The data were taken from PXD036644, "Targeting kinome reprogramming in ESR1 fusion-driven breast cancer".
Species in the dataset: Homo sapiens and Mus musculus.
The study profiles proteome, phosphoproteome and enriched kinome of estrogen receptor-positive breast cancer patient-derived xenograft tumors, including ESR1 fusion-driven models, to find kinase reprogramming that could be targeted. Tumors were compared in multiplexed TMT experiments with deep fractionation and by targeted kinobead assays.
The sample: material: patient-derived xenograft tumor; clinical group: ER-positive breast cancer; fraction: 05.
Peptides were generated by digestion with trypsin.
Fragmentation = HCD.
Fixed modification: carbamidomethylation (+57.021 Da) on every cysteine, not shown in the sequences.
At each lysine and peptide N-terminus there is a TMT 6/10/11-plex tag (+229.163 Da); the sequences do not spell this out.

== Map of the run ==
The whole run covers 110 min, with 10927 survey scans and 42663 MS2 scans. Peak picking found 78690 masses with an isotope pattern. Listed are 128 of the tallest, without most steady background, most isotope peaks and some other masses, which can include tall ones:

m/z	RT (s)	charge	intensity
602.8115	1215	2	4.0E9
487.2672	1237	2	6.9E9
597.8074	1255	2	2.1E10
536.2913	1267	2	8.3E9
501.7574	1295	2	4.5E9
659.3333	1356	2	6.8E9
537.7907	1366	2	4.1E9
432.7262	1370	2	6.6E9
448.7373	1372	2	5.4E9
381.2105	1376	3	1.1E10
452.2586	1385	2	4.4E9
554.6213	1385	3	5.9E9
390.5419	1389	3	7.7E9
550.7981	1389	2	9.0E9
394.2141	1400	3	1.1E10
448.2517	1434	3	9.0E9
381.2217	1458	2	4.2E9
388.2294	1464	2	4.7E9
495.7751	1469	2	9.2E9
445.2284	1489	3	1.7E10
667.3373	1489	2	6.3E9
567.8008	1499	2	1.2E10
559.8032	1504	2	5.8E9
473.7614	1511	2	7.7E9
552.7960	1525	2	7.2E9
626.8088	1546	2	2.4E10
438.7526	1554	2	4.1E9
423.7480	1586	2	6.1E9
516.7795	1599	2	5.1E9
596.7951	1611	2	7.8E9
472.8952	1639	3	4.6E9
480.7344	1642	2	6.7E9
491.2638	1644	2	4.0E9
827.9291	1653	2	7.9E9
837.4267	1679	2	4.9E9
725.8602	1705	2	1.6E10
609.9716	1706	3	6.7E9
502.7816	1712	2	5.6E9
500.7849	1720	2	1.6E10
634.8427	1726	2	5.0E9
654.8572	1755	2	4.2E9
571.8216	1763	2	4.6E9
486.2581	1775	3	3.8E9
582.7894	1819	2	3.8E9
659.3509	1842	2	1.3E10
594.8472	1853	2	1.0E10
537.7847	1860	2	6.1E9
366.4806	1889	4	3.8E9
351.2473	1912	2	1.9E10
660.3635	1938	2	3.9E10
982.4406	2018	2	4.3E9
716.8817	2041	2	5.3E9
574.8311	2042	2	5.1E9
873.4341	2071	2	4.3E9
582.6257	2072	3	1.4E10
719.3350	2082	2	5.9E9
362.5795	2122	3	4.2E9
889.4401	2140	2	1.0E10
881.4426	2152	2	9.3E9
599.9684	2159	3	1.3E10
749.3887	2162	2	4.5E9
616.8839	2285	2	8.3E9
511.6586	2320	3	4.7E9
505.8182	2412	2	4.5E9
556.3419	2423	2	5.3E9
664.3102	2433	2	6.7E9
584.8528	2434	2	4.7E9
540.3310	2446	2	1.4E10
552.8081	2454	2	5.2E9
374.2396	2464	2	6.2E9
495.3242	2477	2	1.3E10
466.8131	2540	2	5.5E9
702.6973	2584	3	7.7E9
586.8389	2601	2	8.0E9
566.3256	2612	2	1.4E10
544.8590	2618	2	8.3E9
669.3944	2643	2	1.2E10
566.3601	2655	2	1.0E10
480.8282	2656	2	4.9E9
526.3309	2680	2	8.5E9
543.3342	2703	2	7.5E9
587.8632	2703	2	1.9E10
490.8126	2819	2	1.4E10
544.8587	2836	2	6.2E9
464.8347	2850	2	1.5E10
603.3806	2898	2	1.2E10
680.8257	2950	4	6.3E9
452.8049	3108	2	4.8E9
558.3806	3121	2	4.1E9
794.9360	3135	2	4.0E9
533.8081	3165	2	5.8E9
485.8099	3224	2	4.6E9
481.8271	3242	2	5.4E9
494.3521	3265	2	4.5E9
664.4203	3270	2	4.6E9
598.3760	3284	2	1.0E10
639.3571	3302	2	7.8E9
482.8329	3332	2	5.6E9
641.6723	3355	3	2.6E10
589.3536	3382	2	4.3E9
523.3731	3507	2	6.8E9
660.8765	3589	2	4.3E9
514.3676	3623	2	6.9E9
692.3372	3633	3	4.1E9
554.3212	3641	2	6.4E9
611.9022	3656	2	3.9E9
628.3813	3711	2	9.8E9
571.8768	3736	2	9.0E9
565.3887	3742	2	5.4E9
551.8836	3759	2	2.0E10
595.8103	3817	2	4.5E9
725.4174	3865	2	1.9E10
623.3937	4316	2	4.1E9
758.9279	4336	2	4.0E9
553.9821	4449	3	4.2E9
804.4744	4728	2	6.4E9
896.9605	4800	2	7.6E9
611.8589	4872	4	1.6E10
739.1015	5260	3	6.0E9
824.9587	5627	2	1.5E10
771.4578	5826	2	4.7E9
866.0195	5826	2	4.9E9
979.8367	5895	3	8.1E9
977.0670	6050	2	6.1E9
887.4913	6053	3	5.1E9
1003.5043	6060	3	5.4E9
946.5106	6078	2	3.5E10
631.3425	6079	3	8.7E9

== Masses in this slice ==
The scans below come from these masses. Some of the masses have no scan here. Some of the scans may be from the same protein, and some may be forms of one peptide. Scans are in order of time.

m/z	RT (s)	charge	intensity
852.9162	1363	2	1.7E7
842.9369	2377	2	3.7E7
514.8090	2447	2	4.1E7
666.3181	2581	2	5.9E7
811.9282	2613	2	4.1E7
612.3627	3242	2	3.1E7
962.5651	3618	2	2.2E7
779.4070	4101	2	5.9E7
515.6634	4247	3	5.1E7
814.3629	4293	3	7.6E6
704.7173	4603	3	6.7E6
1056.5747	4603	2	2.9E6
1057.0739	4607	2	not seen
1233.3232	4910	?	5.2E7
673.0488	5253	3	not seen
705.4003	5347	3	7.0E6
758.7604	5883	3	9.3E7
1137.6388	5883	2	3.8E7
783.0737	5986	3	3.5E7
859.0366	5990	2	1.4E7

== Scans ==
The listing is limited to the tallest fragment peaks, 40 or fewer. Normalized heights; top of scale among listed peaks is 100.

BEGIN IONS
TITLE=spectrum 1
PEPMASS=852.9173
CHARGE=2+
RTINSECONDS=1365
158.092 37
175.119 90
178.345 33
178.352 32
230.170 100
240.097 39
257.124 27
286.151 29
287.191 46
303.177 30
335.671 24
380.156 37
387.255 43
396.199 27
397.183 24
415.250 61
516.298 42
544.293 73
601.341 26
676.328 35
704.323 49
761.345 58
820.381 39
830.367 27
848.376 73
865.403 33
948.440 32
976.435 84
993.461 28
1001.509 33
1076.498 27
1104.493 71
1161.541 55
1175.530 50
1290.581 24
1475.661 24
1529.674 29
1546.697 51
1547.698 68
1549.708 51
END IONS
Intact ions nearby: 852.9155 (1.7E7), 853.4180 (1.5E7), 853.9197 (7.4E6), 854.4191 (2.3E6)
Peptide call: GQECGSQQAVQQR 99%
Assigned peaks:
158.09	y1-NH3
175.12	y1
230.17	whole tag
257.12	internal QQ
286.15	y2-NH3
287.19	b1
303.18	y2
387.26	a2
415.25	b2
516.30	a3
544.29	b3
601.34	y5
676.33	a4
704.32	b4
761.35	b5
820.38	a6
830.37	b6-H2O
848.38	b6
948.44	a7
976.44	b7
1001.51	y9
1076.50	a8
1104.49	b8
1161.54	y10
1175.53	b9
1290.58	y11

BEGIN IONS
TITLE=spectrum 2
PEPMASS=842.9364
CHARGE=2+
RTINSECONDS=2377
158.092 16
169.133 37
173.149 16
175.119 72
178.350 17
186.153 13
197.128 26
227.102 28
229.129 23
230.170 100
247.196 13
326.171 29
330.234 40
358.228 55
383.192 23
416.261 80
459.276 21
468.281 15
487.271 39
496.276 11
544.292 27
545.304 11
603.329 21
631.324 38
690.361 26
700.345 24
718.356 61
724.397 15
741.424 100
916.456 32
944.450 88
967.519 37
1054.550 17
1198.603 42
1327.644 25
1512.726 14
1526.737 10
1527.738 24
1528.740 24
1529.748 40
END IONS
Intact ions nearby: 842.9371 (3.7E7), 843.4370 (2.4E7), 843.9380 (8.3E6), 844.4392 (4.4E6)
Peptide call: QEGSSPEPVEGLAR 99%
Assigned peaks:
158.09	y1-NH3
169.13	internal PV-CO
175.12	y1
197.13	internal PV
227.10	internal PE
229.13	y2-NH3
230.17	whole tag
326.17	internal EPV
330.23	a1
358.23	b1
383.19	internal PVEG
416.26	y4
459.28	a2
487.27	b2
496.28	internal PVEGL
544.29	b3
545.30	y5
603.33	a4
631.32	b4
690.36	a5
700.35	b5-H2O
718.36	b5
724.40	y7-NH3
741.42	y7
916.46	a7
944.45	b7
967.52	y9
1054.55	y10
1198.60	y12
1327.64	y13

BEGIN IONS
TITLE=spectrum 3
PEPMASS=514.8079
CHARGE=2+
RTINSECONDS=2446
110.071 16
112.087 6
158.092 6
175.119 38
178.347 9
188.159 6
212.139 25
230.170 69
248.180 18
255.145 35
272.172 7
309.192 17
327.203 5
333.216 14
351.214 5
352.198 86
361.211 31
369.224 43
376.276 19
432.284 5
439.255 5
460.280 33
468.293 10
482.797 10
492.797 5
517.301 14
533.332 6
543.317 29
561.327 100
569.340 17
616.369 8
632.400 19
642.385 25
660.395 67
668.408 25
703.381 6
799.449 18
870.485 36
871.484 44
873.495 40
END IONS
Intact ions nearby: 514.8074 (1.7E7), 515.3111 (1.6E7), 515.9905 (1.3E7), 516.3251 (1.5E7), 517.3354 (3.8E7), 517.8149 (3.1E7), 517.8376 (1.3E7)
Peptide call: MVTVPPR 99%
Assigned peaks:
112.09	imm R-NH3
158.09	y1-NH3
175.12	y1
230.17	whole tag
255.15	y2-NH3
272.17	y2
333.22	a1
351.21	y3-H2O
352.20	y3-NH3
361.21	b1
369.22	y3
432.28	a2
460.28	b2
468.29	y4
533.33	a3
543.32	b3-H2O
561.33	b3
569.34	y5
632.40	a4
642.39	b4-H2O
660.40	b4
668.41	y6

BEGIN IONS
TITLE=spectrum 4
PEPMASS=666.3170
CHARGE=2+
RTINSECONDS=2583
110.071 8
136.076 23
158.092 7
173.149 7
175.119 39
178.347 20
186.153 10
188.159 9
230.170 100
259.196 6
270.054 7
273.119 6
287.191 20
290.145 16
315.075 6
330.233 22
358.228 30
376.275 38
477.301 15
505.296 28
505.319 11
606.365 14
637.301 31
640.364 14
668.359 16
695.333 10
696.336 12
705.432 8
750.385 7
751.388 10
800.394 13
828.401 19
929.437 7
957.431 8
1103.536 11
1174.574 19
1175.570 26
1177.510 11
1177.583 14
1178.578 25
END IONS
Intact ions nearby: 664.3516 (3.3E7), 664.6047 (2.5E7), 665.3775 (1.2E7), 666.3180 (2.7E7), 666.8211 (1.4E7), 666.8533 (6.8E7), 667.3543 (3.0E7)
Peptide call: YEDIYEDR 98%
Assigned peaks:
136.08	imm Y
158.09	y1-NH3
175.12	y1
230.17	whole tag
273.12	y2-NH3
290.15	y2
637.30	b3
695.33	y5
750.39	b4

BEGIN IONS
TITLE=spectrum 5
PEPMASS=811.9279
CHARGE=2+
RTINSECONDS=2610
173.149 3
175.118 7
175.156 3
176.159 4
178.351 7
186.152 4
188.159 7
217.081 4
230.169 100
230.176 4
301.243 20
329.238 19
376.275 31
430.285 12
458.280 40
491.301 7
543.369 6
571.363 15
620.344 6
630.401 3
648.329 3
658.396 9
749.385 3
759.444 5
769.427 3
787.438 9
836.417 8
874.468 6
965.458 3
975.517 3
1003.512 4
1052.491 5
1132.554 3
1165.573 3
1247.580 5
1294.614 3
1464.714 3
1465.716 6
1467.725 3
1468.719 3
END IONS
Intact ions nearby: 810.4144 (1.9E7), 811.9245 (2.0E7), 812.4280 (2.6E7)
Peptide call: VELSESEEDK 99%
Assigned peaks:
217.08	internal SE
230.17	whole tag
301.24	a1
329.24	b1
376.28	y1
430.29	a2
458.28	b2
491.30	y2
543.37	a3
571.36	b3
620.34	y3
630.40	a4
658.40	b4
749.39	y4
759.44	a5
769.43	b5-H2O
787.44	b5
836.42	y5
874.47	b6
965.46	y6
975.52	a7
1003.51	b7
1052.49	y7
1132.55	b8
1165.57	y8
1247.58	b9
1294.61	y9

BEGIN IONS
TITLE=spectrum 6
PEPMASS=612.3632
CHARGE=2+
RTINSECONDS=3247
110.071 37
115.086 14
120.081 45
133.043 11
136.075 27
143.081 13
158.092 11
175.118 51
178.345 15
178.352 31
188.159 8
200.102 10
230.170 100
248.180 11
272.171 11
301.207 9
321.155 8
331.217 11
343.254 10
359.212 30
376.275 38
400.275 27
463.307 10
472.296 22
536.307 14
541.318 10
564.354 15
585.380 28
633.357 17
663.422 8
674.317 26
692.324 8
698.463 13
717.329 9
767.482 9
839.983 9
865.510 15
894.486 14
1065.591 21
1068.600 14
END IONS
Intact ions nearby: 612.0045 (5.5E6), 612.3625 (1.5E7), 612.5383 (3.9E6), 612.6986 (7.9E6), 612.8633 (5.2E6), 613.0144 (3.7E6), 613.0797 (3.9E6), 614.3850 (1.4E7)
Peptide call: EIIISTYR 99%
Assigned peaks:
136.08	imm Y
158.09	y1-NH3
175.12	y1
230.17	whole tag
321.16	y2-NH3
331.22	a1
359.21	b1
472.30	b2
585.38	b3
698.46	b4
767.48	b5-H2O
865.51	y7

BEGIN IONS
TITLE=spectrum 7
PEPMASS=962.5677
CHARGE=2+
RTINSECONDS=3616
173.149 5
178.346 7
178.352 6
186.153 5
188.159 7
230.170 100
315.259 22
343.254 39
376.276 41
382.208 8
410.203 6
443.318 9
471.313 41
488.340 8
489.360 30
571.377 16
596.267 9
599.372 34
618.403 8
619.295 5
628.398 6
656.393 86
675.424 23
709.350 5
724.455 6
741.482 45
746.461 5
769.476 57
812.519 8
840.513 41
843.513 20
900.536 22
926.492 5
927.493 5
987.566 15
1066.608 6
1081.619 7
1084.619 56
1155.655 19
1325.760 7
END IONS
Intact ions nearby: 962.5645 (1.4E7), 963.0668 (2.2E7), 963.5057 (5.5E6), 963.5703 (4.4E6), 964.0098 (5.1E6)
Peptide call: LQQGIAPSGPAGELK 99%
Assigned peaks:
230.17	whole tag
315.26	a1
343.25	b1
376.28	y1
410.20	internal PSGPA
443.32	a2
471.31	b2
489.36	y2
571.38	a3
599.37	b3
618.40	y3
628.40	a4
656.39	b4
675.42	y4
741.48	a5
746.46	y5
769.48	b5
812.52	a6
840.51	b6
843.51	y6
900.54	y7
987.57	y8
1066.61	y9-H2O
1081.62	b9
1084.62	y9
1155.66	y10
1325.76	y12

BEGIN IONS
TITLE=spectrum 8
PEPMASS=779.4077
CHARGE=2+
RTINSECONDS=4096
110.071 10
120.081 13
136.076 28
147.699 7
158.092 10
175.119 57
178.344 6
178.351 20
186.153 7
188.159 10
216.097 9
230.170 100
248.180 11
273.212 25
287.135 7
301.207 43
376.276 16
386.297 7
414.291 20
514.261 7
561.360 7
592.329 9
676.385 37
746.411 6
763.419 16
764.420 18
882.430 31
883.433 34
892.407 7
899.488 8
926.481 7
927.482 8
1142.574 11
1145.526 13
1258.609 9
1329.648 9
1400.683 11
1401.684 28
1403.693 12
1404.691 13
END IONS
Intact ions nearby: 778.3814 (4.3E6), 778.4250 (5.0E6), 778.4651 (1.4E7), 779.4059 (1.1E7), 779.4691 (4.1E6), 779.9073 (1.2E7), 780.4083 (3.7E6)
Peptide call: ALFDSYTNLER 99%
Assigned peaks:
120.08	imm F
136.08	imm Y
158.09	y1-NH3
175.12	y1
216.10	internal TN
230.17	whole tag
273.21	a1
287.14	y2-NH3
301.21	b1
386.30	a2
414.29	b2
514.26	y4-NH3
561.36	b3
676.39	b4
763.42	b5
882.43	y7
883.43	y7 isotope
926.48	b6

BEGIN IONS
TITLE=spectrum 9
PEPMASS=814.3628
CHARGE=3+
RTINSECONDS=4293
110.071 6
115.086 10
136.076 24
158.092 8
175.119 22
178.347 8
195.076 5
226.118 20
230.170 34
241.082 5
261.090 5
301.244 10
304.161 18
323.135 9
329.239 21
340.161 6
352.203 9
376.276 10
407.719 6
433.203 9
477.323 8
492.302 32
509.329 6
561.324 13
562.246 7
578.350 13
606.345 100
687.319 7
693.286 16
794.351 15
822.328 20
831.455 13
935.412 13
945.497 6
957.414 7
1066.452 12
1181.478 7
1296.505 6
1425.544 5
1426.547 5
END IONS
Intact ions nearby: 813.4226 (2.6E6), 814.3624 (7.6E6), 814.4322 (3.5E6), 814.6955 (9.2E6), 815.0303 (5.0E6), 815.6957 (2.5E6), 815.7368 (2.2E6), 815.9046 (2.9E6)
Peptide call: VYNPQNAEDDMIEMEEER 99%
Assigned peaks:
136.08	imm Y
158.09	y1-NH3
175.12	y1
226.12	internal PQ
230.17	whole tag
261.09	internal EM
301.24	a1
304.16	y2
329.24	b1
340.16	internal NPQ
433.20	y3
492.30	b2
562.25	y4
578.35	a3
606.35	b3
693.29	y5
822.33	y6
831.46	b5
935.41	y7
945.50	b6
1066.45	y8
1181.48	y9
1296.51	y10
1425.54	y11
1426.55	y11 isotope

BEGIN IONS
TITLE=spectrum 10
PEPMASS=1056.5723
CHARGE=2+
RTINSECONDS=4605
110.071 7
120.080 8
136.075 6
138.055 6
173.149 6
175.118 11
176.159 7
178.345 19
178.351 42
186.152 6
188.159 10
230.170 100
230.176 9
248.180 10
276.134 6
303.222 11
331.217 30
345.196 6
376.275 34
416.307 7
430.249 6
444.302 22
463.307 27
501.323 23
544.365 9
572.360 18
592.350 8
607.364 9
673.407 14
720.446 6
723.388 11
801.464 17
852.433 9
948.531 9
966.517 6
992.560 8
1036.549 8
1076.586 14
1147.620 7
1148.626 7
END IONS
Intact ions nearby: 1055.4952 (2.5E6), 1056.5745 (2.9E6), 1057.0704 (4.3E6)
Peptide call: TLGATQFQALEMESK 99%
Assigned peaks:
120.08	imm F
230.17	whole tag
276.13	internal QF
303.22	a1
331.22	b1
376.28	y1
416.31	a2
444.30	b2
463.31	y2
501.32	b3
544.37	a4
572.36	b4
592.35	y3
673.41	b5
723.39	y4
801.46	b6
852.43	y5
948.53	b7
1036.55	y7
1076.59	b8
1147.62	b9
1148.63	b9 isotope

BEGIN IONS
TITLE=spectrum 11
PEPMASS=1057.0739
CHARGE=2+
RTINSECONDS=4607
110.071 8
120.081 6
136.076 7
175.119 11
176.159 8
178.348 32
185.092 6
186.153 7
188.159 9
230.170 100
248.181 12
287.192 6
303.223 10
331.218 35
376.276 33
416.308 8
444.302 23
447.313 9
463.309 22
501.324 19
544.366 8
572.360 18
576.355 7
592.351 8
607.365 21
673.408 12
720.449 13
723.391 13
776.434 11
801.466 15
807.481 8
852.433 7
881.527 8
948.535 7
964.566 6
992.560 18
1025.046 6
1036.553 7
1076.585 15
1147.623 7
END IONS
Peptide call: TLGATQFQALEMESK as its M+1 isotope 99%
Assigned peaks:
120.08	imm F
230.17	whole tag
303.22	a1
331.22	b1
376.28	y1
416.31	a2
444.30	b2
463.31	y2
501.32	b3
544.37	a4
572.36	b4
592.35	y3
673.41	b5
723.39	y4
801.47	b6
852.43	y5
948.54	b7
1036.55	y7
1076.59	b8
1147.62	b9

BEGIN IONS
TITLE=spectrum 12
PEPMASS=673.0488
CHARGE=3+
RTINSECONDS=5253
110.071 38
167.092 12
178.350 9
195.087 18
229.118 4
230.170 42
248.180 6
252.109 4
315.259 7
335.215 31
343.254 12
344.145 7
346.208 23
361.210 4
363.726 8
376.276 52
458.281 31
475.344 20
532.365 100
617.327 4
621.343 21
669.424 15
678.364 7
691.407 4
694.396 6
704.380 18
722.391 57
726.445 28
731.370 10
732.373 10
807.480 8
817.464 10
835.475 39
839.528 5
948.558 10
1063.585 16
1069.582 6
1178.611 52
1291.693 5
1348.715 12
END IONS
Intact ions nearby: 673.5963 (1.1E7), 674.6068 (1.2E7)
Peptide call: IDYTILDDIGHGVK 99%
Assigned peaks:
110.07	imm H
167.09	internal GH-CO
195.09	internal GH
229.12	internal LD
230.17	whole tag
252.11	internal GHG
315.26	a1
335.22	y4 2+
343.25	b1
344.15	internal LDD
363.73	y5 2+
376.28	y1
458.28	b2
475.34	y2
532.37	y3
621.34	b3
669.42	y4
694.40	a4
704.38	b4-H2O
722.39	b4
726.45	y5
807.48	a5
817.46	b5-H2O
835.48	b5
839.53	y6
948.56	b6
1063.59	b7
1069.58	y8
1178.61	b8
1291.69	b9
1348.72	b10

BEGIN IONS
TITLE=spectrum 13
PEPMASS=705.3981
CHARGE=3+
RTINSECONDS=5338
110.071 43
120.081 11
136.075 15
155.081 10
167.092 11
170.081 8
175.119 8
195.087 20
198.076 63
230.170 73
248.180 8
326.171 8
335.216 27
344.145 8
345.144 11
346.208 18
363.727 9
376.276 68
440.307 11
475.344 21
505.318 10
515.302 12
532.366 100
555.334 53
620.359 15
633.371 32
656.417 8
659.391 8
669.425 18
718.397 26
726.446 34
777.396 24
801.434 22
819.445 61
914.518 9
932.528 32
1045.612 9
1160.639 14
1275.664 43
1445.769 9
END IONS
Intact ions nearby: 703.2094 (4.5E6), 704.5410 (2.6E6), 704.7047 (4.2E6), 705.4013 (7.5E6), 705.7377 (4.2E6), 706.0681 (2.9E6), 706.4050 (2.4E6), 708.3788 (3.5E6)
Compared with scan 12, this peptide measures about 97.05 Da heavier. Recurring here: scan 12's y1, y2, y3, y4, y4 2+, y5 and y5 2+. Shifted by that mass: scan 12's b1 to 440.31 (b2 here), b2 to 555.33 (b3 here), b3 to 718.40 (b4 here), b4 to 819.45 (b5 here), b5 to 932.53 (b6 here).
Peptide call: PIDYTILDDIGHGVK 99%
Assigned peaks:
110.07	imm H
136.08	imm Y
167.09	internal GH-CO
195.09	internal GH
230.17	whole tag
335.22	y4 2+
344.15	internal LDD
363.73	y5 2+
376.28	y1
440.31	b2
475.34	y2
532.37	y3
555.33	b3
669.43	y4
718.40	b4
726.45	y5
801.43	b5-H2O
819.45	b5
914.52	b6-H2O
932.53	b6
1045.61	b7
1160.64	b8
1275.66	b9
1445.77	b11

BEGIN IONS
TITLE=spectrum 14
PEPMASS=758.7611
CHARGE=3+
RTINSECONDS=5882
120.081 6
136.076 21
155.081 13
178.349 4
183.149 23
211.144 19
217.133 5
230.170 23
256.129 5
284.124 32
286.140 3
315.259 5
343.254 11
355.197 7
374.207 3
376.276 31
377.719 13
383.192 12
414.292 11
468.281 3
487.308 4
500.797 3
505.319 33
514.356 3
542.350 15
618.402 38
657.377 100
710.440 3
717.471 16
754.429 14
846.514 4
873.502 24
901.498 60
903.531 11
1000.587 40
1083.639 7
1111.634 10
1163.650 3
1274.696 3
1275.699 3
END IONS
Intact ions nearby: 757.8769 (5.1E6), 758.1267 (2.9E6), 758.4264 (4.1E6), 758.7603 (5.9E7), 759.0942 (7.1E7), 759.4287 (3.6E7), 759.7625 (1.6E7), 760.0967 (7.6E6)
Peptide call: LAQDPFPLYPGEVLEK 99%
Assigned peaks:
120.08	imm F
136.08	imm Y
155.08	internal PG
183.15	internal PL-CO
211.14	internal PL
230.17	whole tag
284.12	internal PGE
286.14	internal GEV
315.26	a1
343.25	b1
374.21	internal PLY
376.28	y1
383.19	internal PGEV
414.29	b2
487.31	y2-H2O
500.80	y7 2+
505.32	y2
514.36	a3
542.35	b3
618.40	y3
657.38	b4
717.47	y4
754.43	b5
846.51	y5
873.50	a6
901.50	b6
903.53	y6
1000.59	y7
1083.64	a8
1111.63	b8
1163.65	y8
1274.70	b9
1275.70	b9 isotope

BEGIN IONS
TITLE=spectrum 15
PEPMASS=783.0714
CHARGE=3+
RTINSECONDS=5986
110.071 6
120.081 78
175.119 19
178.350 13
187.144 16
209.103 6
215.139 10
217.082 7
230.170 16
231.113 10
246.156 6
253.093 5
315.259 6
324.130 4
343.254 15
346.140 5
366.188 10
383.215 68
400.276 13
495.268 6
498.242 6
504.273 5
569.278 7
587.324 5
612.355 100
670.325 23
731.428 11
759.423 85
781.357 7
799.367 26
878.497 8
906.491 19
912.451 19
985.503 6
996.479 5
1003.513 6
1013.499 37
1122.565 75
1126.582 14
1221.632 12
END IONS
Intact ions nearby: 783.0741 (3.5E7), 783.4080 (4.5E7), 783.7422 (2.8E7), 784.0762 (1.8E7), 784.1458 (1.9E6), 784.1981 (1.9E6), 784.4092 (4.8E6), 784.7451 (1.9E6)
Peptide call: LGPDFFTDVITIETADHAR 99%
Assigned peaks:
110.07	imm H
120.08	imm F
175.12	y1
187.14	internal IT-CO
209.10	internal HA
215.14	internal IT
217.08	internal TD
230.17	whole tag
246.16	y2
253.09	internal DH
315.26	a1
324.13	internal ADH
343.25	b1
366.19	y3-NH3
383.22	y3
400.28	b2
498.24	y4
569.28	y5
612.36	b4
670.33	y6
731.43	a5
759.42	b5
781.36	y7-H2O
799.37	y7
878.50	a6
906.49	b6
912.45	y8
996.48	y9-NH3
1013.50	y9
1122.57	b8
1126.58	y10
1221.63	b9

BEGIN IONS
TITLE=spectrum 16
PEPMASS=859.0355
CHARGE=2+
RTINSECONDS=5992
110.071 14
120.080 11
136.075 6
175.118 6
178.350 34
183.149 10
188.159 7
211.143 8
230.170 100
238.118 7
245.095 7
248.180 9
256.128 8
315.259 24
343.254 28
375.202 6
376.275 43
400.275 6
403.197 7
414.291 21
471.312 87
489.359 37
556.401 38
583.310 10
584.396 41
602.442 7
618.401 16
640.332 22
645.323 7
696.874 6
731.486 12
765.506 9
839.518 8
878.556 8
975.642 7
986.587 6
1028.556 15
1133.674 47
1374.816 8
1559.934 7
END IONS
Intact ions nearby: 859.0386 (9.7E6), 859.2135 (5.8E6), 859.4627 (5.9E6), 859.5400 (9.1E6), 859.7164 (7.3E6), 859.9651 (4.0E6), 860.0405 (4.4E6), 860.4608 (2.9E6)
Peptide call: IAGIPSAFLELK 99%
Assigned peaks:
120.08	imm F
183.15	internal IP-CO
211.14	internal IP
230.17	whole tag
238.12	internal PSA-H2O
256.13	internal PSA
315.26	a1
343.25	b1
376.28	y1
403.20	internal PSAF
414.29	b2
471.31	b3
489.36	y2
556.40	a4
584.40	b4
618.40	y3
645.32	internal PSAFLE
731.49	y4
839.52	b7
878.56	y5
986.59	b8
1133.67	y8
1374.82	y11

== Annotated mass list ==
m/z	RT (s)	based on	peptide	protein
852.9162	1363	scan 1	GQECGSQQAVQQR	Pald1
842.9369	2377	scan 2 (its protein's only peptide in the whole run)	QEGSSPEPVEGLAR	BBC3 (rests on one peptide)
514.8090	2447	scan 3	MVTVPPR	MVP
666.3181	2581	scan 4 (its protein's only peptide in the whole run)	YEDIYEDR	TFAP2B (rests on one peptide)
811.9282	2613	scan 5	VELSESEEDK	SRRM1
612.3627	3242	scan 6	EIIISTYR	Pald1
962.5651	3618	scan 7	LQQGIAPSGPAGELK	Nucb2
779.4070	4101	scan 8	ALFDSYTNLER	ABI2
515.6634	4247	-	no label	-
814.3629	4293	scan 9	VYNPQNAEDDMIEMEEER	Nucb2
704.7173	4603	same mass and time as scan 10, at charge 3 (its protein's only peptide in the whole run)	TLGATQFQALEMESK	Srd5a3 (rests on one peptide)
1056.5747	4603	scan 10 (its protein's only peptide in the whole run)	TLGATQFQALEMESK	Srd5a3 (rests on one peptide)
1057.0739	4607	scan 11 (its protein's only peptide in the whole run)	TLGATQFQALEMESK as its M+1 isotope	Srd5a3 (rests on one peptide)
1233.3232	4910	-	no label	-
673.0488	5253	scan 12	IDYTILDDIGHGVK	ABI2
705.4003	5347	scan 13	PIDYTILDDIGHGVK	ABI2
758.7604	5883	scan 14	LAQDPFPLYPGEVLEK	MVP
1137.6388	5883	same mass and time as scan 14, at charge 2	LAQDPFPLYPGEVLEK	MVP
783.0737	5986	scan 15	LGPDFFTDVITIETADHAR	MVP
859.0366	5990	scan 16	IAGIPSAFLELK	SRRM1

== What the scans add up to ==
- Scans 1 and 6: 2 peptides of Paladin (Pald1, P70261, Mus musculus). These scans cover residues 411-423 and 749-756 of its 859 residues.
- Scans 3, 14 and 15: 3 peptides of Major vault protein (MVP, Q14764). These scans cover residues 50-56, 92-107 and 518-536 of its 893 residues.
- Scans 5 and 16: 2 peptides of Serine/arginine repetitive matrix protein 1 (SRRM1, Q8IYB3). These scans cover residues 116-127 and 460-469 of its 904 residues.
- Scans 7 and 9: 2 peptides of Nucleobindin-2 (Nucb2, P81117, Mus musculus). These scans cover residues 277-294 and 401-415 of its 420 residues.
- Scans 8, 12 and 13: 3 peptides of Abl interactor 2 (ABI2, Q9NYB9). These scans cover residues 18-28 and 140-154 of its 513 residues.